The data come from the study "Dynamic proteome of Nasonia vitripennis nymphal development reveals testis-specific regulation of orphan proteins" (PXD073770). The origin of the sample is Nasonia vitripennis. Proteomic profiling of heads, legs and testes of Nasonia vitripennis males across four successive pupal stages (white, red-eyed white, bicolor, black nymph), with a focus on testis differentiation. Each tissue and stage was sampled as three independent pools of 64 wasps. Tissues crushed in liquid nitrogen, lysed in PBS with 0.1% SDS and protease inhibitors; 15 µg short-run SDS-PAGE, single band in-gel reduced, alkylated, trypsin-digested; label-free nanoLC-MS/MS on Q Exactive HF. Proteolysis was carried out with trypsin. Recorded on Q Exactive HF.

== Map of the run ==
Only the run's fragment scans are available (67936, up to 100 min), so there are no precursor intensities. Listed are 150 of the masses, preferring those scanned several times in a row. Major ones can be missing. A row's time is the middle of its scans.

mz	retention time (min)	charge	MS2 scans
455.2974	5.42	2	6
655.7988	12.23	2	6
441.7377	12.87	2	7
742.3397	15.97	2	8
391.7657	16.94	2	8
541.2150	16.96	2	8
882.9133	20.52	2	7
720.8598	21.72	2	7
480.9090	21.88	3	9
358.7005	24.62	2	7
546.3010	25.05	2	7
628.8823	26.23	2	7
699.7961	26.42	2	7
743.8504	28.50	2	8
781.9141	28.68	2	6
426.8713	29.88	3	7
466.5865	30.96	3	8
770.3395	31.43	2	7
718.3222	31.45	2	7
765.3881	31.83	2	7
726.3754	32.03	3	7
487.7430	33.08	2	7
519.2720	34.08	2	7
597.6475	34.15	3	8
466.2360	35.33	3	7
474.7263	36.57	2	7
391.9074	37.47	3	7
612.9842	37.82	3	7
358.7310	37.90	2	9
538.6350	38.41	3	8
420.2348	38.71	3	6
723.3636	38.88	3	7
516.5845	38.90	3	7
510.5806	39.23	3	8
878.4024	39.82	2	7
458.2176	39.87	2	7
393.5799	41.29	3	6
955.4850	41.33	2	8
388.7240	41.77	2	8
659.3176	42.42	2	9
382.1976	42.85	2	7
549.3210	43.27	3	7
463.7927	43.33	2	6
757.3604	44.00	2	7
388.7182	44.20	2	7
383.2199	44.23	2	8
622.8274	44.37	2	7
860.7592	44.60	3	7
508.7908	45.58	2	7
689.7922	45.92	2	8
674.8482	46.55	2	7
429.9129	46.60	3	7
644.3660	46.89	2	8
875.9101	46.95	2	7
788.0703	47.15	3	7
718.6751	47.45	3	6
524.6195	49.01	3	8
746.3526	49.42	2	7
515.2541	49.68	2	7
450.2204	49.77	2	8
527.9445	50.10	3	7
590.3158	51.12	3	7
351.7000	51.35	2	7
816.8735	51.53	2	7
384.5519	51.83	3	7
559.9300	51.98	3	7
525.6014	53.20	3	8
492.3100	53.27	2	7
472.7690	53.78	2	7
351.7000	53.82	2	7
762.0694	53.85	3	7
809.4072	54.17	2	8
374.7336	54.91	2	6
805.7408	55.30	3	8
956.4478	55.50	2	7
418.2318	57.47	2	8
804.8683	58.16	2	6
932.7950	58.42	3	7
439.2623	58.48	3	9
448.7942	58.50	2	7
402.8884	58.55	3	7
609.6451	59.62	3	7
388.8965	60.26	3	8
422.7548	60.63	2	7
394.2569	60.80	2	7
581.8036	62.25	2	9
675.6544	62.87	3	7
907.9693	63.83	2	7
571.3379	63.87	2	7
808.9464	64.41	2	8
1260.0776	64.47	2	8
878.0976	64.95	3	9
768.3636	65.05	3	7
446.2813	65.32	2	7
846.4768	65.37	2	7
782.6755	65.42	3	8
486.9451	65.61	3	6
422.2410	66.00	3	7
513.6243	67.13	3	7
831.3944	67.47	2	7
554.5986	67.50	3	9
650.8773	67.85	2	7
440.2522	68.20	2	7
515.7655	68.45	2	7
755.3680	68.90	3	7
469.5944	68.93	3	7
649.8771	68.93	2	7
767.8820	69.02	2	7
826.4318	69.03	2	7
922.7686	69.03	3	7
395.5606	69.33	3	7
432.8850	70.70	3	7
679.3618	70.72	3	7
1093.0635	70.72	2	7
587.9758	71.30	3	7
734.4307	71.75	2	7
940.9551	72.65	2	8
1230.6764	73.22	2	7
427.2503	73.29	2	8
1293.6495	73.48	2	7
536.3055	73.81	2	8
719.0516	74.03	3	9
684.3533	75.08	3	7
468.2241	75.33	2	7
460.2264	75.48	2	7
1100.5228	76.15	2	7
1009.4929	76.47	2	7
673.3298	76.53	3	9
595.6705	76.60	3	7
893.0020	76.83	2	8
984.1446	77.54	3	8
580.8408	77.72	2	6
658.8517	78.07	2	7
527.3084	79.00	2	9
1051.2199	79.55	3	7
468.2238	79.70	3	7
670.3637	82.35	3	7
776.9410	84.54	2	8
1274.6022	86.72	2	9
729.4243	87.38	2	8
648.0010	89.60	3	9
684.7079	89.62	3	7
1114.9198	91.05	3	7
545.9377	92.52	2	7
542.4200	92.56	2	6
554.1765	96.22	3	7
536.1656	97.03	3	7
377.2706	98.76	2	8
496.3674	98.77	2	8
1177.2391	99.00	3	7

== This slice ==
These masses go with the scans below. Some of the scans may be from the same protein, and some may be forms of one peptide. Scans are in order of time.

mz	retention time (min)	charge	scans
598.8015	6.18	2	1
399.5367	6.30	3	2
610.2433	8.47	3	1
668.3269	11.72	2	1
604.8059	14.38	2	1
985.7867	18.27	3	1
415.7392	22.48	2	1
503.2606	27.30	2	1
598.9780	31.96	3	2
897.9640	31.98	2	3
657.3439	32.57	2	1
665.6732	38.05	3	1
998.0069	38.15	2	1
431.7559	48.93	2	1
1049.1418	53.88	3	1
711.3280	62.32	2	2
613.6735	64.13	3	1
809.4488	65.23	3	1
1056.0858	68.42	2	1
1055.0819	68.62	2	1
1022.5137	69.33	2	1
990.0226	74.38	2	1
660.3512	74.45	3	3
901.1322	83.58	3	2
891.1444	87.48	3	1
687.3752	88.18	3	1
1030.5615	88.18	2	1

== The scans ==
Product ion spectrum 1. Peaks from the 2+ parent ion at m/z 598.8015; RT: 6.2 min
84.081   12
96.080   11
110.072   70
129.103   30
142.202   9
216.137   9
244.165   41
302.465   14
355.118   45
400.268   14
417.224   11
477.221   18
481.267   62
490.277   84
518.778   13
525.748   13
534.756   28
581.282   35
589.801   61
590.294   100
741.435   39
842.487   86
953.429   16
Sequence: C[+57.0215]GHTNNIRPK
Probability: 0.99
Source protein: Ubiquitin-ribosomal protein eL40 fusion protein (100115892, K7JC19)
Peak labels:
| m/z | ion |
|---|---|
| 244.165 | y2 +PK |
| 400.268 | y3 +R |
| 741.435 | y6 +NNI |
| 842.487 | y7 +T |
| 490.277 | y8++ +H |
| 518.778 | y9++ +G |
| 355.118 | b3 +C[+57.0215]GH |
| 953.429 | b8 |
| 477.221 | b8++ |
| 525.748 | b9++ +P |
| 129.103 | y1-H2O |
| 481.267 | y8-H2O++ |
| 589.801 | p-H2O++ |
| 590.294 | p-NH3++ |
| 84.081 | imm(K-NH3) |
| 110.072 | imm(H) |

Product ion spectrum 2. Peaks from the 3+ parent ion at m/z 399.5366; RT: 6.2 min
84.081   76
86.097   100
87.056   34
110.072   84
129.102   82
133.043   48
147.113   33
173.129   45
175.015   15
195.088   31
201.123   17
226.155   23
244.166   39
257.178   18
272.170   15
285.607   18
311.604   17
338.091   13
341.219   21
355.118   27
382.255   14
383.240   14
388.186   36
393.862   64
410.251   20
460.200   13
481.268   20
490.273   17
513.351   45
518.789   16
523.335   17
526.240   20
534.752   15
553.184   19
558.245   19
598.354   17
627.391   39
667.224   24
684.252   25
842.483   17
Same neutral mass as scan 1, at another charge and at about the same time. Shared peaks include that scan's b3, y2, y7, y8++ and y9++.
Sequence: C[+57.0215]GHTNNIRPK
Probability: 0.99
Source protein: Ubiquitin-ribosomal protein eL40 fusion protein (100115892, K7JC19)
Peak labels:
| m/z | ion |
|---|---|
| 147.113 | y1 +K |
| 244.166 | y2 +P |
| 513.351 | y4 +IR |
| 257.178 | y4++ |
| 627.391 | y5 +N |
| 842.483 | y7 +TN |
| 490.273 | y8++ +H |
| 518.789 | y9++ +G |
| 355.118 | b3 +C[+57.0215]GH |
| 285.607 | b5++ +TN |
| 684.252 | b6 +N |
| 129.102 | y1-H2O |
| 226.155 | y2-H2O |
| 382.255 | y3-H2O |
| 383.240 | y3-NH3 |
| 481.268 | y8-H2O++ |
| 553.184 | b5-NH3 |
| 667.224 | b6-NH3 |
| 133.043 | a1 |
| 393.862 | p-NH3+++ |
| 195.088 | internal GH |
| 84.081 | imm(K-NH3) |
| 86.097 | imm(L/I) |
| 87.056 | imm(N) |
| 110.072 | imm(H) |

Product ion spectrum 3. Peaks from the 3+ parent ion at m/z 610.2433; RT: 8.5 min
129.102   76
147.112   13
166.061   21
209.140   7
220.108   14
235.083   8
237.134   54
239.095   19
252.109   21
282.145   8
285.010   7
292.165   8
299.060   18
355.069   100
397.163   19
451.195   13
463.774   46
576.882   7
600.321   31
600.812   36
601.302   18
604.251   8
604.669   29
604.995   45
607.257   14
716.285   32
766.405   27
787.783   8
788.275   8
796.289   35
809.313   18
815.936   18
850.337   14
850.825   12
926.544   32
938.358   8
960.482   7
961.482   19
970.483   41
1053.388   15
Sequence: VHC[+57.0215]PSGHDESDC[+57.0215]GSGAR via the M+1 peak
Probability: 0.90
Source protein: CUB domain-containing protein (A0A7M7IW78)
Peak labels:
| m/z | ion |
|---|---|
| 607.257 | y6 |
| 809.313 | y8 +SD |
| 938.358 | y9 +E |
| 1053.388 | y10 +D |
| 716.285 | y14++ |
| 796.289 | y15++ +C[+57.0215] |
| 576.882 | y16+++ +H |
| 237.134 | b2 +VH |
| 397.163 | b3 +C[+57.0215] |
| 787.783 | y15-NH3++ |
| 209.140 | a2 |

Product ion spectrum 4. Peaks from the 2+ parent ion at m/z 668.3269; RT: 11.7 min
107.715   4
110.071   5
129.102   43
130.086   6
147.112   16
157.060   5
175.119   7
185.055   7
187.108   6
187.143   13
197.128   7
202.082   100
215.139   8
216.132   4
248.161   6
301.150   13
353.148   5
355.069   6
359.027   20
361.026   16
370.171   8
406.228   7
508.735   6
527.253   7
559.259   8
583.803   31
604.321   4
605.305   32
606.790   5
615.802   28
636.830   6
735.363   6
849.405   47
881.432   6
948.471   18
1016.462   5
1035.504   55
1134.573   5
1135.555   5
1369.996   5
Sequence: SNVSVNNSQGTTK
Probability: 0.99
Source protein: Uncharacterized protein (100679614, A0A7M7LNY6)
Peak labels:
| m/z | ion |
|---|---|
| 147.112 | y1 +K |
| 248.161 | y2 +T |
| 406.228 | y4 +GT |
| 735.363 | y7 +NSQ |
| 849.405 | y8 +N |
| 948.471 | y9 +V |
| 1035.504 | y10 +S |
| 1134.573 | y11 +V |
| 202.082 | b2 +SN |
| 301.150 | b3 +V |
| 129.102 | y1-H2O |
| 130.086 | y1-NH3 |
| 615.802 | y12-H2O++ |
| 185.055 | b2-NH3 |
| 370.171 | b4-H2O |
| 187.108 | internal VS |

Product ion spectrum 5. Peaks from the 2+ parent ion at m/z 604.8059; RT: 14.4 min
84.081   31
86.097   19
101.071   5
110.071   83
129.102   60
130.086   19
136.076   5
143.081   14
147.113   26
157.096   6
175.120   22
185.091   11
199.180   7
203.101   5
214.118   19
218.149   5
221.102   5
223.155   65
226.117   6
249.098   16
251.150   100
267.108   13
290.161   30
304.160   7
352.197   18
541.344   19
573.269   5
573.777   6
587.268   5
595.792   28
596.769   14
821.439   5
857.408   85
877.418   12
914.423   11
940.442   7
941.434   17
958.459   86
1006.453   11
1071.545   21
Sequence: HLTPQQAEER
Probability: 0.99
Source protein: Probable tRNA(His) guanylyltransferase (A0A7M7GAD0)
Peak labels:
| m/z | ion |
|---|---|
| 175.120 | y1 +R |
| 304.160 | y2 +E |
| 857.408 | y7 |
| 958.459 | y8 +T |
| 1071.545 | y9 +L |
| 251.150 | b2 +HL |
| 352.197 | b3 +T |
| 940.442 | y8-H2O |
| 941.434 | y8-NH3 |
| 223.155 | a2 |
| 595.792 | p-H2O++ |
| 226.117 | internal PQ |
| 86.097 | imm(L/I) |
| 101.071 | imm(Q) |
| 110.071 | imm(H) |

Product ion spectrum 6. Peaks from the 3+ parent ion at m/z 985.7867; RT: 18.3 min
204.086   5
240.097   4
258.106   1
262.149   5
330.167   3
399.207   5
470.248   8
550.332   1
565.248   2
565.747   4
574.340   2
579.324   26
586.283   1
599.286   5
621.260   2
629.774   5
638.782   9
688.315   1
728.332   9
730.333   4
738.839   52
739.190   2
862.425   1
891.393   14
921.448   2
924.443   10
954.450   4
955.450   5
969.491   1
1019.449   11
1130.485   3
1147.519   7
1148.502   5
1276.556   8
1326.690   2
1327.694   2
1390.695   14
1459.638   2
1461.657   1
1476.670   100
Sequence: not identified

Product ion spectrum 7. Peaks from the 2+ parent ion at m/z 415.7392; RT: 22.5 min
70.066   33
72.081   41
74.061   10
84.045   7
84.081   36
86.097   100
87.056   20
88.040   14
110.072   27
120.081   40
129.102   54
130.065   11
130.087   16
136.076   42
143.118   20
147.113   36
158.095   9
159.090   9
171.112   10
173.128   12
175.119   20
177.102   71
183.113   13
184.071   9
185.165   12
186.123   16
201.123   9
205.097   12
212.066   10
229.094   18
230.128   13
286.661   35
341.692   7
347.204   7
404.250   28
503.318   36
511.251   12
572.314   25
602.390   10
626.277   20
Sequence: NNVVSGIK
Probability: 0.99
Source protein: Bee-milk protein (100123792, A0A7M7GGZ9)
Peak labels:
| m/z | ion |
|---|---|
| 147.113 | y1 +K |
| 404.250 | y4 +SGI |
| 503.318 | y5 +V |
| 602.390 | y6 +V |
| 229.094 | b2 +NN |
| 129.102 | y1-H2O |
| 130.087 | y1-NH3 |
| 212.066 | b2-NH3 |
| 87.056 | a1 |
| 72.081 | imm(V) |
| 84.081 | imm(K-NH3) |
| 86.097 | imm(L/I) |

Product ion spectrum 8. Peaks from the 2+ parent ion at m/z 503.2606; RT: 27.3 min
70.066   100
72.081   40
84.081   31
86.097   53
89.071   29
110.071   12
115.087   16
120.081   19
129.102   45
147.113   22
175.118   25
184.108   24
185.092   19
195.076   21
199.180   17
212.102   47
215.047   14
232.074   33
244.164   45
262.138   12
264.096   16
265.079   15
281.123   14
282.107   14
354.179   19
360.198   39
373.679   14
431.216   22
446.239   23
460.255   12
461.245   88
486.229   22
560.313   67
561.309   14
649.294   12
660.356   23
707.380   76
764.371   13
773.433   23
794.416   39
Sequence: NPSFVTGQR
Probability: 0.99
Source protein: Bee-milk protein (100123792, A0A7M7GGZ9)
Peak labels:
| m/z | ion |
|---|---|
| 175.118 | y1 +R |
| 360.198 | y3 +GQ |
| 461.245 | y4 +T |
| 560.313 | y5 +V |
| 707.380 | y6 +F |
| 794.416 | y7 +S |
| 446.239 | y8++ +P |
| 212.102 | b2 +NP |
| 195.076 | b2-NH3 |
| 281.123 | b3-H2O |
| 282.107 | b3-NH3 |
| 184.108 | a2 |
| 185.092 | internal PS |
| 70.066 | imm(P) |
| 72.081 | imm(V) |
| 120.081 | imm(F) |

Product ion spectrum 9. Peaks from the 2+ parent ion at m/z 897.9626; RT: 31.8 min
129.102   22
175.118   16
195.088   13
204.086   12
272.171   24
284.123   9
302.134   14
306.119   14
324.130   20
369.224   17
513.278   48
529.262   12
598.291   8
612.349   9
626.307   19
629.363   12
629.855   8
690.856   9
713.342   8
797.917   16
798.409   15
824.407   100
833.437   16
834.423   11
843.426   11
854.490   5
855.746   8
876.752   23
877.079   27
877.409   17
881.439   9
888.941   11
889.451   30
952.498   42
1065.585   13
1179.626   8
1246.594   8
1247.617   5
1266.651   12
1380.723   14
Sequence: AETLNSNIKPTPC[+57.0215]PPR
Probability: 0.99
Source protein: Bee-milk protein (100123792, A0A7M7GGZ9)
Peak labels:
| m/z | ion |
|---|---|
| 175.118 | y1 +R |
| 272.171 | y2 +P |
| 369.224 | y3 +P |
| 626.307 | y5 +PC[+57.0215] |
| 824.407 | y7 +PT |
| 952.498 | y8 +K |
| 1065.585 | y9 +I |
| 1179.626 | y10 +N |
| 690.856 | y12++ +NS |
| 797.917 | y14++ +TL |
| 302.134 | b3 +AET |
| 529.262 | b5 +LN |
| 843.426 | b8 +SNI |
| 284.123 | b3-H2O |
| 889.451 | p-NH3++ |

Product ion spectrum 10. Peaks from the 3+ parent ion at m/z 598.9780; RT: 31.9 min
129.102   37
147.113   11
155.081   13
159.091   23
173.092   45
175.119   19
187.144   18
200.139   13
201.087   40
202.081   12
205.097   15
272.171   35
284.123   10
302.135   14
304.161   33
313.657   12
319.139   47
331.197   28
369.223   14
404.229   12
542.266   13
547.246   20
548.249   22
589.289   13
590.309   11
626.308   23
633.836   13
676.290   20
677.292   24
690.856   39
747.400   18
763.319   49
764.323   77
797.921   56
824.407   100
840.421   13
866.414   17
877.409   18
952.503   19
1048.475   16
The same neutral mass as scan 9, in a different charge state and at about the same time. Shared peaks include scan 9's y1, y2, y3, y5, y7, y8, y12++ and y14++.
Sequence: AETLNSNIKPTPC[+57.0215]PPR
Probability: 0.99
Source protein: Bee-milk protein (100123792, A0A7M7GGZ9)
Peak labels:
| m/z | ion |
|---|---|
| 175.119 | y1 +R |
| 272.171 | y2 +P |
| 369.223 | y3 +P |
| 626.308 | y5 +PC[+57.0215] |
| 313.657 | y5++ |
| 824.407 | y7 +PT |
| 952.503 | y8 +K |
| 690.856 | y12++ |
| 747.400 | y13++ +L |
| 797.921 | y14++ +T |
| 201.087 | b2 +AE |
| 302.135 | b3 +T |
| 633.836 | b12++ |
| 284.123 | b3-H2O |
| 173.092 | a2 |
| 202.081 | internal NS |
Probable co-eluting peptide: FGNLSEGADER (2+, m/z 597.77): b2 205.097, y2 304.161, b3 319.139, y5 547.246, y6 676.290, y7 763.319

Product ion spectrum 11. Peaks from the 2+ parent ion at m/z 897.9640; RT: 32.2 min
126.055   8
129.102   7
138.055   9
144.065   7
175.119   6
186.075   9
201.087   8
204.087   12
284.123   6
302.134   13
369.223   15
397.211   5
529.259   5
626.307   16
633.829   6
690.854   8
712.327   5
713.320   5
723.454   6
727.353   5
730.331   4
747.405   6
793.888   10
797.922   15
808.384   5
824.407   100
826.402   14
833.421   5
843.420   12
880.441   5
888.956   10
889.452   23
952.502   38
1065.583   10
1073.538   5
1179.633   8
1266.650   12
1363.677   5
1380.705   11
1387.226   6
Same neutral mass as scan 10, in a different charge state and at about the same time. Shared peaks include that scan's y1, y3, y5, y7, y8, y12++, y13++ and y14++.
Sequence: AETLNSNIKPTPC[+57.0215]PPR
Probability: 0.99
Source protein: Bee-milk protein (100123792, A0A7M7GGZ9)
Peak labels:
| m/z | ion |
|---|---|
| 175.119 | y1 +R |
| 369.223 | y3 +PP |
| 626.307 | y5 +PC[+57.0215] |
| 727.353 | y6 +T |
| 824.407 | y7 +P |
| 952.502 | y8 +K |
| 1065.583 | y9 +I |
| 1179.633 | y10 +N |
| 1380.705 | y12 +NS |
| 690.854 | y12++ |
| 747.405 | y13++ +L |
| 797.922 | y14++ +T |
| 201.087 | b2 +AE |
| 302.134 | b3 +T |
| 529.259 | b5 +LN |
| 730.331 | b7 +SN |
| 843.420 | b8 +I |
| 633.829 | b12++ |
| 1363.677 | y12-NH3 |
| 284.123 | b3-H2O |
| 397.211 | b4-H2O |
| 712.327 | b7-H2O |
| 826.402 | b8-NH3 |
| 888.956 | p-H2O++ |
| 889.452 | p-NH3++ |

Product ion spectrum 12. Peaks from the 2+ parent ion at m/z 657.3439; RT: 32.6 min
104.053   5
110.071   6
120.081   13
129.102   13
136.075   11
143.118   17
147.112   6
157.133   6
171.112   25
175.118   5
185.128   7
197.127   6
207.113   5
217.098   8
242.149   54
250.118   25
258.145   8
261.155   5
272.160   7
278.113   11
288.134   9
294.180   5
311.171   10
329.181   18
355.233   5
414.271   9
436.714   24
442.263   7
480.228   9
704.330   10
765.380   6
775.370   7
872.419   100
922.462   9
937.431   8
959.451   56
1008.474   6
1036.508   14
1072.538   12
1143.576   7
Sequence: GIALSPASQQGER
Probability: 0.99
Source protein: Bee-milk protein (100123792, A0A7M7GGZ9)
Peak labels:
| m/z | ion |
|---|---|
| 175.118 | y1 +R |
| 704.330 | y6 |
| 775.370 | y7 +A |
| 872.419 | y8 +P |
| 436.714 | y8++ |
| 959.451 | y9 +S |
| 480.228 | y9++ |
| 1072.538 | y10 +L |
| 1143.576 | y11 +A |
| 171.112 | b2 +GI |
| 242.149 | b3 +A |
| 355.233 | b4 +L |
| 442.263 | b5 +S |
| 143.118 | a2 |
| 414.271 | a5 |
| 157.133 | internal IA-CO |
| 185.128 | internal IA |
| 272.160 | internal ALS |

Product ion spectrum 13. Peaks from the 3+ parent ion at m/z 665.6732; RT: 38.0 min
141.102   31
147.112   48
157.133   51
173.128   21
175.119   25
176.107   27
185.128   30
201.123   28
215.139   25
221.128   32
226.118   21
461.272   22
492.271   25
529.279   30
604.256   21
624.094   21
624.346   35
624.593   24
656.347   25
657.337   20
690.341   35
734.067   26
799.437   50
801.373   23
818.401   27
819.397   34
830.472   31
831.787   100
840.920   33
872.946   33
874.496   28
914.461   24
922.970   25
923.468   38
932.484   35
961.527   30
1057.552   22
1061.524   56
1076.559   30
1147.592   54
Sequence: ADKDDSYLEKNNVVSGIK
Probability: 0.60
Alternative assignments: something else - 0.40
Source protein: Bee-milk protein (100123792, A0A7M7GGZ9), if the peptide is right
Peak labels:
| m/z | ion |
|---|---|
| 147.112 | y1 +K |
| 830.472 | y8 |
| 840.920 | y15++ |

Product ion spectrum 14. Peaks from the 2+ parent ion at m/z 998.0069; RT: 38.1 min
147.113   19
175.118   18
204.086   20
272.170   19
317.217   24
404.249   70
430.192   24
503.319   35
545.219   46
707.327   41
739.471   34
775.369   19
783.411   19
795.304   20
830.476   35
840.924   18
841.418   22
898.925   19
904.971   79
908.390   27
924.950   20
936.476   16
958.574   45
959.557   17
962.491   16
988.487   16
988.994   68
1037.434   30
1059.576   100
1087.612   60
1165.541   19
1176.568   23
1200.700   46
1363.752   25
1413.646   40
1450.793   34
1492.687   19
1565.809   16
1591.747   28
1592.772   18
Compared with scan 7, this peptide measures about 1164.54 Da heavier. Recurring here: that scan's y1, y4 and y5.
Sequence: ADKDDSYLEKNNVVSGIK
Probability: 0.99
Source protein: Bee-milk protein (100123792, A0A7M7GGZ9)
Peak labels:
| m/z | ion |
|---|---|
| 147.113 | y1 +K |
| 317.217 | y3 +GI |
| 404.249 | y4 +S |
| 503.319 | y5 +V |
| 830.476 | y8 +NNV |
| 958.574 | y9 +K |
| 1087.612 | y10 +E |
| 1200.700 | y11 +L |
| 1363.752 | y12 +Y |
| 1450.793 | y13 +S |
| 1565.809 | y14 +D |
| 783.411 | y14++ |
| 840.924 | y15++ +D |
| 904.971 | y16++ +K |
| 962.491 | y17++ +D |
| 430.192 | b4 |
| 545.219 | b5 +D |
| 795.304 | b7 +SY |
| 908.390 | b8 +L |
| 1037.434 | b9 +E |
| 1165.541 | b10 +K |
| 1492.687 | b13 +NNV |
| 1591.747 | b14 +V |
| 924.950 | b17++ +SGI |
| 988.994 | p-H2O++ |
| 841.418 | y15++ iso1 |

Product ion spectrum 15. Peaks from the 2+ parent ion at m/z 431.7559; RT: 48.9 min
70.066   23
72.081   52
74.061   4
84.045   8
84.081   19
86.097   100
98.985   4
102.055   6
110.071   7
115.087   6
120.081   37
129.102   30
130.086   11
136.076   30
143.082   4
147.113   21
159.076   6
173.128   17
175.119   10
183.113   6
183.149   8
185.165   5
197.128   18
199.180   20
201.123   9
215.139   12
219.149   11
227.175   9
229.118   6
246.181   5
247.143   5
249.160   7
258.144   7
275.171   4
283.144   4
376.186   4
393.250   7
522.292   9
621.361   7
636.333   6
Sequence: ILVFDQK
Probability: 0.40
Alternative assignments: VAAVEFVK - 0.15; LLNDFLK - 0.15; something else - 0.30
Source protein: Aminopeptidase (A0A7M7QLW4), if the peptide is right
Peak labels (best match):
| m/z | ion |
|---|---|
| 147.113 | y1 +K |
| 275.171 | y2 +Q |
| 636.333 | y5 +VFD |
| 227.175 | b2 +IL |
| 129.102 | y1-H2O |
| 130.086 | y1-NH3 |
| 258.144 | y2-NH3 |
| 199.180 | a2 |
| 219.149 | internal VF-CO |
| 247.143 | internal VF |
| 72.081 | imm(V) |
| 84.045 | imm(Q-NH3) |
| 84.081 | imm(K-NH3) |
| 86.097 | imm(L/I) |
| 120.081 | imm(F) |

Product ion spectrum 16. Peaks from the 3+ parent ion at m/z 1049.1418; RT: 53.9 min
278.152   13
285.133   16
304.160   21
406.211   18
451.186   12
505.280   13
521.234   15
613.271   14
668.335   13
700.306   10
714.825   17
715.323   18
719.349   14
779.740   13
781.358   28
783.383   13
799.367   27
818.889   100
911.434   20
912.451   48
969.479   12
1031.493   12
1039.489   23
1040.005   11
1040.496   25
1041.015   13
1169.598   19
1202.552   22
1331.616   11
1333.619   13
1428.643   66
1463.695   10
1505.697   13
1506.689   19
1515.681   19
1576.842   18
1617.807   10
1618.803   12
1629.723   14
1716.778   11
Sequence: FHQEASVIGTTQDTNSPEYQENYVQMK via the M+1 peak
Probability: 0.95
Source protein: Probable methylcrotonoyl-CoA carboxylase beta chain, mitochondrial (A0A7M7T7Z9)
Peak labels:
| m/z | ion |
|---|---|
| 278.152 | y2 +MK |
| 406.211 | y3 +Q |
| 505.280 | y4 +V |
| 668.335 | y5 +Y |
| 911.434 | y7 +EN |
| 1039.489 | y8 +Q |
| 1202.552 | y9 +Y |
| 1331.616 | y10 +E |
| 1428.643 | y11 +P |
| 714.825 | y11++ |
| 285.133 | b2 +FH |
| 613.271 | b5 +QEA |
| 700.306 | b6 +S |
| 799.367 | b7 +V |
| 912.451 | b8 +I |
| 969.479 | b9 +G |
| 1515.681 | b14 |
| 1629.723 | b15 +N |
| 1716.778 | b16 +S |
| 781.358 | b7-H2O |
| 715.323 | y11++ iso1 |
| 1040.496 | y8 iso1 |

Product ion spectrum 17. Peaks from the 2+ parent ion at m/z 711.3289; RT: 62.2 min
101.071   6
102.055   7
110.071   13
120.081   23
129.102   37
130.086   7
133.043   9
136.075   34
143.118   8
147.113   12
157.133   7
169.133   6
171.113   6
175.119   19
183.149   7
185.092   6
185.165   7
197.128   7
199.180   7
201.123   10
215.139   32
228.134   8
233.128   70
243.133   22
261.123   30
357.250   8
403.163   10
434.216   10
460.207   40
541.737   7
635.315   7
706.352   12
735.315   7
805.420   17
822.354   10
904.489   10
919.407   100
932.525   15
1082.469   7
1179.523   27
Sequence: LEPYPSWDMQR
Probability: 0.99
Source protein: Bee-milk protein (100123792, A0A7M7GGZ9)
Peak labels:
| m/z | ion |
|---|---|
| 175.119 | y1 +R |
| 434.216 | y3 +MQ |
| 822.354 | y6 +SWD |
| 919.407 | y7 +P |
| 460.207 | y7++ |
| 1082.469 | y8 +Y |
| 541.737 | y8++ |
| 1179.523 | y9 +P |
| 243.133 | b2 +LE |
| 403.163 | y6-NH3++ |
| 215.139 | a2 |
| 185.092 | internal PS |
| 233.128 | internal PY-CO |
| 261.123 | internal PY |
| 101.071 | imm(Q) |
| 102.055 | imm(E) |
| 136.075 | imm(Y) |
Probable co-eluting peptide: LEC[+57.0215]LVVAYPEAR (2+, m/z 710.37): y5 635.315, y6 706.352, y7 805.420, y8 904.489

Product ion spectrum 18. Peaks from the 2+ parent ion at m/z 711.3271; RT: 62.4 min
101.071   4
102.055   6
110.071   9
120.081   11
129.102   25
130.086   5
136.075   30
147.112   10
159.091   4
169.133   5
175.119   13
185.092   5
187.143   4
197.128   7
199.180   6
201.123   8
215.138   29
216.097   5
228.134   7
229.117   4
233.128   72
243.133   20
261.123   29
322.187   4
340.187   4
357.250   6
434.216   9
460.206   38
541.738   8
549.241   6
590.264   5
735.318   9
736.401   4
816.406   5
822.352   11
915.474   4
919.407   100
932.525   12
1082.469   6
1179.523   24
The same precursor as scan 17 and at about the same time. Recurring here: scan 17's y1, y3, y6, y7, y7++, y8, y8++ and y9.
Sequence: LEPYPSWDMQR
Probability: 0.99
Source protein: Bee-milk protein (100123792, A0A7M7GGZ9)
Peak labels:
| m/z | ion |
|---|---|
| 175.119 | y1 +R |
| 434.216 | y3 +MQ |
| 549.241 | y4 +D |
| 735.318 | y5 +W |
| 822.352 | y6 +S |
| 919.407 | y7 +P |
| 460.206 | y7++ |
| 1082.469 | y8 +Y |
| 541.738 | y8++ |
| 1179.523 | y9 +P |
| 590.264 | y9++ |
| 243.133 | b2 +LE |
| 340.187 | b3 +P |
| 215.138 | a2 |
| 185.092 | internal PS |
| 233.128 | internal PY-CO |
| 261.123 | internal PY |
| 101.071 | imm(Q) |
| 102.055 | imm(E) |
| 136.075 | imm(Y) |
| 159.091 | imm(W) |

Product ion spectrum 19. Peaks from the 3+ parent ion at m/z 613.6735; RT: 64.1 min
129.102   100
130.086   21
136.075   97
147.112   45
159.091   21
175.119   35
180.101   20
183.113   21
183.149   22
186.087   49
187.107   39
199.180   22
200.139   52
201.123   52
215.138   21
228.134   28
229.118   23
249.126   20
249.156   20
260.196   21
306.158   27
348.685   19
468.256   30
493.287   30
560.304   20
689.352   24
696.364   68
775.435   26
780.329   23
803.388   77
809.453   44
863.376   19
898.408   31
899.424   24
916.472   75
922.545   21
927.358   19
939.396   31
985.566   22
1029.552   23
Sequence: DLKPQNLLINENGELK via the M+1 peak
Probability: 0.99
Source protein: Cyclin-dependent kinase 5 homolog (A0A7M6W8E1)
Peak labels:
| m/z | ion |
|---|---|
| 147.112 | y1 +K |
| 260.196 | y2 +L |
| 560.304 | y5 +NGE |
| 689.352 | y6 +E |
| 803.388 | y7 +N |
| 916.472 | y8 +I |
| 1029.552 | y9 +L |
| 229.118 | b2 +DL |
| 696.364 | b6 |
| 348.685 | b6++ |
| 809.453 | b7 +L |
| 922.545 | b8 +L |
| 129.102 | y1-H2O |
| 130.086 | y1-NH3 |
| 201.123 | a2 |
| 468.256 | internal KPQN |

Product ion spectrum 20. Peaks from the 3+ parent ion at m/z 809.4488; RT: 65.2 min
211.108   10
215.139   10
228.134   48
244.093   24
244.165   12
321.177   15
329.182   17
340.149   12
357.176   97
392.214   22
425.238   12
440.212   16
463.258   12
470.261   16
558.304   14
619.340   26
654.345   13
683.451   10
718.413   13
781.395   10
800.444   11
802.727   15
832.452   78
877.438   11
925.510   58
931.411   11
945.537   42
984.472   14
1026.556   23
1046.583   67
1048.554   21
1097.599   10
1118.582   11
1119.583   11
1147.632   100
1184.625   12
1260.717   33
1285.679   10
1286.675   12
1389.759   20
Sequence: WKSGVPVTLAVTSATPLNGQTAPK via the M+3 peak
Probability: 0.90
Source protein: Bee-milk protein (100123792, A0A7M7GGZ9)
Peak labels:
| m/z | ion |
|---|---|
| 244.165 | y2 +PK |
| 925.510 | y9 |
| 463.258 | y9++ |
| 1026.556 | y10 +T |
| 1097.599 | y11 +A |
| 1184.625 | y12 +S |
| 1285.679 | y13 +T |
| 558.304 | b5 |
| 357.176 | internal SATP |
| 1286.675 | y13 iso1 |

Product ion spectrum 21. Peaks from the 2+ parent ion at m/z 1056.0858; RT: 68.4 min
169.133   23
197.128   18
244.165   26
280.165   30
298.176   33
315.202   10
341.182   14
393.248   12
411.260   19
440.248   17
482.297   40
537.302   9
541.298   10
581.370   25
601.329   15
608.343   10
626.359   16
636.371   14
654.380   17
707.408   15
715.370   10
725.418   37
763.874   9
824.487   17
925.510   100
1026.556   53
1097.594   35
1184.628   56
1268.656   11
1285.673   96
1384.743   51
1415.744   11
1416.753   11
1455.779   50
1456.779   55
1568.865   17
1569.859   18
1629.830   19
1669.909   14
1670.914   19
Sequence: SGVPVTLAVTSATPLNGQTAPK via the M+2 peak
Probability: 0.99
Source protein: Bee-milk protein (100123792, A0A7M7GGZ9)
Peak labels:
| m/z | ion |
|---|---|
| 244.165 | y2 +PK |
| 315.202 | y3 +A |
| 601.329 | y6 +GQT |
| 715.370 | y7 +N |
| 925.510 | y9 +PL |
| 1026.556 | y10 +T |
| 1097.594 | y11 +A |
| 1184.628 | y12 +S |
| 1285.673 | y13 +T |
| 1384.743 | y14 +V |
| 1455.779 | y15 +A |
| 1568.865 | y16 +L |
| 1669.909 | y17 +T |
| 341.182 | b4 |
| 440.248 | b5 +V |
| 541.298 | b6 +T |
| 654.380 | b7 +L |
| 725.418 | b8 +A |
| 824.487 | b9 +V |
| 298.176 | y3-NH3 |
| 1268.656 | y13-NH3 |
| 636.371 | b7-H2O |
| 707.408 | b8-H2O |
| 169.133 | internal VP-CO |
| 197.128 | internal VP |
| 411.260 | internal PVTL |
| 482.297 | internal PVTLA |
| 1456.779 | y15 iso1 |
| 1569.859 | y16 iso1 |
| 1670.914 | y17 iso1 |

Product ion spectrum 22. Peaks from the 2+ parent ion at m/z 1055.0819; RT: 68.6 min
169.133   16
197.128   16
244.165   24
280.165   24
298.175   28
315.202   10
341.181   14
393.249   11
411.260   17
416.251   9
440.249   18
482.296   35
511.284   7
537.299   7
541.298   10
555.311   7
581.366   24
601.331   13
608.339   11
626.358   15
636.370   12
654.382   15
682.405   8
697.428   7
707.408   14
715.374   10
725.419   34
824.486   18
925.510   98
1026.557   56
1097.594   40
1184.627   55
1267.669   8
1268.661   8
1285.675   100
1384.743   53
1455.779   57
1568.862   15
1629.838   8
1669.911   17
Sequence: SGVPVTLAVTSATPLNGQTAPK
Probability: 0.99
Source protein: Bee-milk protein (100123792, A0A7M7GGZ9)
Peak labels:
| m/z | ion |
|---|---|
| 244.165 | y2 +PK |
| 315.202 | y3 +A |
| 416.251 | y4 +T |
| 601.331 | y6 +GQ |
| 715.374 | y7 +N |
| 925.510 | y9 +PL |
| 1026.557 | y10 +T |
| 1097.594 | y11 +A |
| 1184.627 | y12 +S |
| 1285.675 | y13 +T |
| 1384.743 | y14 +V |
| 1455.779 | y15 +A |
| 1568.862 | y16 +L |
| 1669.911 | y17 +T |
| 341.181 | b4 |
| 440.249 | b5 +V |
| 541.298 | b6 +T |
| 654.382 | b7 +L |
| 725.419 | b8 +A |
| 824.486 | b9 +V |
| 298.175 | y3-NH3 |
| 1267.669 | y13-H2O |
| 636.370 | b7-H2O |
| 707.408 | b8-H2O |
| 697.428 | a8 |
| 169.133 | internal VP-CO |
| 197.128 | internal VP |
| 411.260 | internal PVTL |
| 482.296 | internal PVTLA |
| 581.366 | internal PVTLAV |

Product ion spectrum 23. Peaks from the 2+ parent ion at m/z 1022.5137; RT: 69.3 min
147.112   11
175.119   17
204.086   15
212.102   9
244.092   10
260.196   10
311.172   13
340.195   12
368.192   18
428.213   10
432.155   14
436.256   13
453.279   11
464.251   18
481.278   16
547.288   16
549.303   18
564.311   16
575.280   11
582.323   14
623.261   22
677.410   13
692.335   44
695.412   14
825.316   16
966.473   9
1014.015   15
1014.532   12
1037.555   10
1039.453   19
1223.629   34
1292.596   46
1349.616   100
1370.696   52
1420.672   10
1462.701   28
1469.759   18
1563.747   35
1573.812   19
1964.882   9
Sequence: IGPNVTIGPGVTLSDGC[+57.0215]C[+57.0215]VK
Probability: 0.90
Source protein: mannose-1-phosphate guanylyltransferase (A0A7M7GA95)
Peak labels:
| m/z | ion |
|---|---|
| 147.112 | y1 +K |
| 623.261 | y5 |
| 825.316 | y7 +SD |
| 1039.453 | y9 +TL |
| 1292.596 | y12 +PGV |
| 1349.616 | y13 +G |
| 1462.701 | y14 +I |
| 1563.747 | y15 +T |
| 481.278 | b5 |
| 582.323 | b6 +T |
| 695.412 | b7 +I |
| 464.251 | b5-NH3 |
| 564.311 | b6-H2O |
| 453.279 | a5 |
| 212.102 | internal PN |
| 311.172 | internal PNV |
| 368.192 | internal GPNV |
Probable co-eluting peptide: LAQDFVFGETNKSEAFLK (2+, m/z 1022.53): y2 260.196, b4 428.213, b5 575.280, y9 1037.555, y11 1223.629, y12 1370.696, y13 1469.759

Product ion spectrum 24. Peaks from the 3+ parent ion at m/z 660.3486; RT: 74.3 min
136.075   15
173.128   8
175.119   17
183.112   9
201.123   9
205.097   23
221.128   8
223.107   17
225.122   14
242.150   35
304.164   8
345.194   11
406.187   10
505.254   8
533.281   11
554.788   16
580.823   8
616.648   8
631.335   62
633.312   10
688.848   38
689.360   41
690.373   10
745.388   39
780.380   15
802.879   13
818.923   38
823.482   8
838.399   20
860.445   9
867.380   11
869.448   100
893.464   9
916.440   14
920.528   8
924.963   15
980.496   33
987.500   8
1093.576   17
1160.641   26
Sequence: LQTFLDGSLSIDRPNFR
Probability: 0.99
Source protein: Bee-milk protein (100123792, A0A7M7GGZ9)
Peak labels:
| m/z | ion |
|---|---|
| 175.119 | y1 +R |
| 533.281 | y4 +PNF |
| 345.194 | y5++ +R |
| 631.335 | y11++ |
| 688.848 | y12++ +D |
| 745.388 | y13++ +L |
| 818.923 | y14++ +F |
| 869.448 | y15++ +T |
| 242.150 | b2 +LQ |
| 987.500 | y8-NH3 |
| 860.445 | y15-H2O++ |
| 924.963 | y16-NH3++ |
| 225.122 | b2-NH3 |
| 173.128 | internal SL-CO |
| 183.112 | internal SL-H2O |
| 201.123 | internal SL |
Probable co-eluting peptide: FGVADSDGHLSLFQVAC[+57.0215]R (3+, m/z 660.32): b2 205.097, b3 304.164, y3 406.187, y4 505.254, y5 633.312, y6 780.380, y7 893.464, y8 980.496, y9 1093.576

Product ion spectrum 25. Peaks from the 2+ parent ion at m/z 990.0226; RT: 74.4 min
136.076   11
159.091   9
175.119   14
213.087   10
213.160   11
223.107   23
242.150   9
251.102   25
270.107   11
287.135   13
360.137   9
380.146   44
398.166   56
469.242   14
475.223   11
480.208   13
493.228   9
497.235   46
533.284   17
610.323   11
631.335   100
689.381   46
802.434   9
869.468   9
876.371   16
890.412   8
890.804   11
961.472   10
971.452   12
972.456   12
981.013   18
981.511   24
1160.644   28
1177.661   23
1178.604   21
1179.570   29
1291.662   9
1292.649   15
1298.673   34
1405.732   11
The same neutral mass as scan 24, at another charge and at about the same time. The peaks in common include that scan's b2, y1, y4 and y11++.
Sequence: LQTFLDGSLSIDRPNFR
Probability: 0.90
Source protein: Bee-milk protein (100123792, A0A7M7GGZ9)
Peak labels:
| m/z | ion |
|---|---|
| 175.119 | y1 +R |
| 533.284 | y4 +PNF |
| 689.381 | y5 +R |
| 631.335 | y11++ |
| 242.150 | b2 +LQ |
| 981.013 | p-H2O++ |
| 981.511 | p-NH3++ |

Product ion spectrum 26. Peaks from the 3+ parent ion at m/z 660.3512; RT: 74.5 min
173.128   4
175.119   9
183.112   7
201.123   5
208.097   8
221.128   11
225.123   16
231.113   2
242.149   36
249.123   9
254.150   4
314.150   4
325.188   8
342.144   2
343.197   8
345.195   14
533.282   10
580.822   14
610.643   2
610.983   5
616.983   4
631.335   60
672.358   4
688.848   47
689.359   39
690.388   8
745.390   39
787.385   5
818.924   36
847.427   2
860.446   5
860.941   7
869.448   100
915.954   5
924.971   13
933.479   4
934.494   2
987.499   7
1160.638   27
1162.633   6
The same neutral mass as scan 25, at another charge and at about the same time. Shared peaks include that scan's b2, y1, y4 and y11++.
Sequence: LQTFLDGSLSIDRPNFR
Probability: 0.99
Source protein: Bee-milk protein (100123792, A0A7M7GGZ9)
Peak labels:
| m/z | ion |
|---|---|
| 175.119 | y1 +R |
| 533.282 | y4 +PNF |
| 345.195 | y5++ +R |
| 631.335 | y11++ |
| 688.848 | y12++ +D |
| 745.390 | y13++ +L |
| 818.924 | y14++ +F |
| 869.448 | y15++ +T |
| 933.479 | y16++ +Q |
| 242.149 | b2 +LQ |
| 343.197 | b3 +T |
| 672.358 | y5-NH3 |
| 787.385 | y6-NH3 |
| 987.499 | y8-NH3 |
| 860.446 | y15-H2O++ |
| 860.941 | y15-NH3++ |
| 924.971 | y16-NH3++ |
| 225.123 | b2-NH3 |
| 325.188 | b3-H2O |
| 173.128 | internal SL-CO |
| 183.112 | internal SL-H2O |
| 201.123 | internal SL |
| 221.128 | internal TF-CO |
| 231.113 | internal TF-H2O |
| 249.123 | internal TF |

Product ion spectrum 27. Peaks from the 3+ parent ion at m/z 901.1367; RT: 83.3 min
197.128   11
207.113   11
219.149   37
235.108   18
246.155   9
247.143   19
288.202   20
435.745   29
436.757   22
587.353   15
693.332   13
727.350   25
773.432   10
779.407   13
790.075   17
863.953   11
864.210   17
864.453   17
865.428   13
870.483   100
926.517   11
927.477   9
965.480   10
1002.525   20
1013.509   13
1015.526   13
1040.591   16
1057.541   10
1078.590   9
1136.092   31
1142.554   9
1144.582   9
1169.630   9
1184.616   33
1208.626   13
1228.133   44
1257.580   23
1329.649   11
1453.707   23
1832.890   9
Sequence: FVSPPLSRPDIYC[+57.0215]EGLPWLVEAR
Probability: 0.90
Source protein: CUB domain-containing protein (A0A7M7IW78)
Peak labels:
| m/z | ion |
|---|---|
| 246.155 | y2 +AR |
| 587.353 | y5 +LVE |
| 773.432 | y6 +W |
| 870.483 | y7 +P |
| 435.745 | y7++ |
| 1040.591 | y9 +GL |
| 1169.630 | y10 +E |
| 1329.649 | y11 +C[+57.0215] |
| 1136.092 | y19++ |
| 1184.616 | y20++ +P |
| 790.075 | y20+++ |
| 1228.133 | y21++ +S |
| 247.143 | b2 +FV |
| 219.149 | a2 |

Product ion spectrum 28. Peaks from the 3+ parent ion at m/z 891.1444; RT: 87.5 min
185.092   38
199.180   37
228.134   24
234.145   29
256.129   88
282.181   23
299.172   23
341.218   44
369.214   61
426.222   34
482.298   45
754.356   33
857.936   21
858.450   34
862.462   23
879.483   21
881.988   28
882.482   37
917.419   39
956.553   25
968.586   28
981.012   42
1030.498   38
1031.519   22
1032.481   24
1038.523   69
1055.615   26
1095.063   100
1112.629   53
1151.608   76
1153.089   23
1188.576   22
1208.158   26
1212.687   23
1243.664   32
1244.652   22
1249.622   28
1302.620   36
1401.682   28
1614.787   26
Sequence: SPALLLDFVAREPGEAAASWLEISK via the M+1 peak
Probability: 0.90
Source protein: CUB domain-containing protein (A0A7M7IW78)
Peak labels:
| m/z | ion |
|---|---|
| 234.145 | y2 +SK |
| 862.462 | y7 |
| 857.936 | y16++ |
| 981.012 | y18++ +FV |
| 1038.523 | y19++ +D |
| 1095.063 | y20++ +L |
| 1151.608 | y21++ +L |
| 1208.158 | y22++ +L |
| 1243.664 | y23++ +A |
| 185.092 | b2 +SP |
| 256.129 | b3 +A |
| 369.214 | b4 +L |
| 482.298 | b5 +L |
| 956.553 | b9 |
| 228.134 | a3 |
| 341.218 | a4 |
| 282.181 | internal PAL |

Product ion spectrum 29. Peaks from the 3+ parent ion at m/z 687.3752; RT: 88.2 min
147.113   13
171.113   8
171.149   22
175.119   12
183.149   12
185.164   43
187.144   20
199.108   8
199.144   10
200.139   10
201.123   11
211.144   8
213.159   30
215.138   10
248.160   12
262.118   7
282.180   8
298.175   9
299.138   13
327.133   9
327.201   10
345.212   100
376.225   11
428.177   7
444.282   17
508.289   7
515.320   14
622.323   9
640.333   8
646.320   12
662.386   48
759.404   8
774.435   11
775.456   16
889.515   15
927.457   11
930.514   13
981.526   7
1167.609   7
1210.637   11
Sequence: VLYYTPLSSFNIFAVPTK
Probability: 0.99
Source protein: Bee-milk protein (100123792, A0A7M7GGZ9)
Peak labels:
| m/z | ion |
|---|---|
| 147.113 | y1 +K |
| 248.160 | y2 +T |
| 345.212 | y3 +P |
| 444.282 | y4 +V |
| 515.320 | y5 +A |
| 662.386 | y6 +F |
| 889.515 | y8 +NI |
| 1210.637 | y11 +SSF |
| 213.159 | b2 +VL |
| 376.225 | b3 +Y |
| 640.333 | b5 +YT |
| 327.201 | y3-H2O |
| 622.323 | b5-H2O |
| 185.164 | a2 |
| 171.113 | internal AV |
| 183.149 | internal PL-CO |
| 199.108 | internal TP |
| 201.123 | internal LS |
| 211.144 | internal PL |
| 262.118 | internal FN |
| 298.175 | internal PLS |
| 299.138 | internal YY-CO |
| 327.133 | internal YY |
| 646.320 | internal PLSSFN |

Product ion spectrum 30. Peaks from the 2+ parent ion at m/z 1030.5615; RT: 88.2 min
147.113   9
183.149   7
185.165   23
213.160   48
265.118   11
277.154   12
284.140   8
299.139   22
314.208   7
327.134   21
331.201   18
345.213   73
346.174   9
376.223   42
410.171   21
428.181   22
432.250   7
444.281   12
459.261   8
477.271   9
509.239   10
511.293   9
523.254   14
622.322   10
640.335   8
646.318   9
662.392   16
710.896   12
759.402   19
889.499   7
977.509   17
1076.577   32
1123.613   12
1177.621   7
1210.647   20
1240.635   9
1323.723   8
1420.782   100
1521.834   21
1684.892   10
Same neutral mass as scan 29, in a different charge state and at about the same time. The peaks in common include scan 29's b2, b3, b5, y1, y3, y4, y6 and y11.
Sequence: VLYYTPLSSFNIFAVPTK
Probability: 0.99
Source protein: Bee-milk protein (100123792, A0A7M7GGZ9)
Peak labels:
| m/z | ion |
|---|---|
| 147.113 | y1 +K |
| 345.213 | y3 +PT |
| 444.281 | y4 +V |
| 662.392 | y6 +FA |
| 1123.613 | y10 |
| 1210.647 | y11 +S |
| 1323.723 | y12 +L |
| 1420.782 | y13 +P |
| 710.896 | y13++ |
| 1521.834 | y14 +T |
| 1684.892 | y15 +Y |
| 213.160 | b2 +VL |
| 376.223 | b3 +Y |
| 640.335 | b5 +YT |
| 622.322 | b5-H2O |
| 185.165 | a2 |
| 265.118 | internal YT |
| 277.154 | internal LY |
| 299.139 | internal YY-CO |
| 327.134 | internal YY |
| 410.171 | internal YYT-H2O |
| 428.181 | internal YYT |
| 646.318 | internal PLSSFN |

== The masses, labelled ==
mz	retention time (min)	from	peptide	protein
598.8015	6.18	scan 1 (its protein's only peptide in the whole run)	C[+57.0215]GHTNNIRPK	Ubiquitin-ribosomal protein eL40 fusion protein (K7JC19) (rests on one peptide)
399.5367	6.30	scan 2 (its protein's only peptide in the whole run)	C[+57.0215]GHTNNIRPK	Ubiquitin-ribosomal protein eL40 fusion protein (K7JC19) (rests on one peptide)
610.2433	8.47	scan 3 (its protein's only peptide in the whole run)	VHC[+57.0215]PSGHDESDC[+57.0215]GSGAR via the M+1 peak	CUB domain-containing protein (A0A7M7IW78) (rests on one peptide)
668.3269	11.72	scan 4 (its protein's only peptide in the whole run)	SNVSVNNSQGTTK	Uncharacterized protein (A0A7M7LNY6) (rests on one peptide)
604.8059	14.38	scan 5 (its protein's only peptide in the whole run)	HLTPQQAEER	Probable tRNA(His) guanylyltransferase (A0A7M7GAD0) (rests on one peptide)
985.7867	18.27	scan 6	not assigned	-
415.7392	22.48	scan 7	NNVVSGIK	Bee-milk protein (A0A7M7GGZ9)
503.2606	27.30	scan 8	NPSFVTGQR	Bee-milk protein (A0A7M7GGZ9)
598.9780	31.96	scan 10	AETLNSNIKPTPC[+57.0215]PPR	Bee-milk protein (A0A7M7GGZ9)
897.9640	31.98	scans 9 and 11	AETLNSNIKPTPC[+57.0215]PPR	Bee-milk protein (A0A7M7GGZ9)
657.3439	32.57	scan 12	GIALSPASQQGER	Bee-milk protein (A0A7M7GGZ9)
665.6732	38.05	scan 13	ADKDDSYLEKNNVVSGIK (uncertain)	Bee-milk protein (A0A7M7GGZ9), if the peptide is right
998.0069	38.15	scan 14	ADKDDSYLEKNNVVSGIK	Bee-milk protein (A0A7M7GGZ9)
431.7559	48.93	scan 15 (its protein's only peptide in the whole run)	ILVFDQK (only a guess)	Aminopeptidase (A0A7M7QLW4), if the peptide is right (rests on one peptide)
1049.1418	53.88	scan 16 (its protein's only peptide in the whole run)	FHQEASVIGTTQDTNSPEYQENYVQMK via the M+1 peak	Probable methylcrotonoyl-CoA carboxylase beta chain, mitochondrial (A0A7M7T7Z9) (rests on one peptide)
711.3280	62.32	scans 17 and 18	LEPYPSWDMQR	Bee-milk protein (A0A7M7GGZ9)
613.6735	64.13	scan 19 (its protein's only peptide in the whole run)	DLKPQNLLINENGELK via the M+1 peak	Cyclin-dependent kinase 5 homolog (A0A7M6W8E1) (rests on one peptide)
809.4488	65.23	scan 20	WKSGVPVTLAVTSATPLNGQTAPK via the M+3 peak	Bee-milk protein (A0A7M7GGZ9)
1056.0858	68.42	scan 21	SGVPVTLAVTSATPLNGQTAPK via the M+2 peak	Bee-milk protein (A0A7M7GGZ9)
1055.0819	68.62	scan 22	SGVPVTLAVTSATPLNGQTAPK	Bee-milk protein (A0A7M7GGZ9)
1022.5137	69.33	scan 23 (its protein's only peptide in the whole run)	IGPNVTIGPGVTLSDGC[+57.0215]C[+57.0215]VK	mannose-1-phosphate guanylyltransferase (A0A7M7GA95) (rests on one peptide)
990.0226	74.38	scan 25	LQTFLDGSLSIDRPNFR	Bee-milk protein (A0A7M7GGZ9)
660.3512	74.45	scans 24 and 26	LQTFLDGSLSIDRPNFR	Bee-milk protein (A0A7M7GGZ9)
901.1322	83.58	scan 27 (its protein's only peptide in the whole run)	FVSPPLSRPDIYC[+57.0215]EGLPWLVEAR	CUB domain-containing protein (A0A7M7IW78) (rests on one peptide)
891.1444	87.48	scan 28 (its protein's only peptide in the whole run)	SPALLLDFVAREPGEAAASWLEISK via the M+1 peak	CUB domain-containing protein (A0A7M7IW78) (rests on one peptide)
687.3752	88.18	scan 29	VLYYTPLSSFNIFAVPTK	Bee-milk protein (A0A7M7GGZ9)
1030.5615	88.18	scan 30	VLYYTPLSSFNIFAVPTK	Bee-milk protein (A0A7M7GGZ9)

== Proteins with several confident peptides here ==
- Scans 3, 27 and 28: 3 peptides of CUB domain-containing protein (A0A7M7IW78). These scans cover residues 729-751, 836-860 and 906-922 of its 987 residues.
- Scans 7, 8, 9, 10, 11, 12, 14, 17, 18, 20, 21, 22, 24, 25, 26, 29 and 30: 10 peptides of Bee-milk protein (100123792, A0A7M7GGZ9). These scans cover residues 44-61, 74-108, 137-152, 249-279, 330-338 and 368-384 of its 435 residues. Scan 13 may belong here too.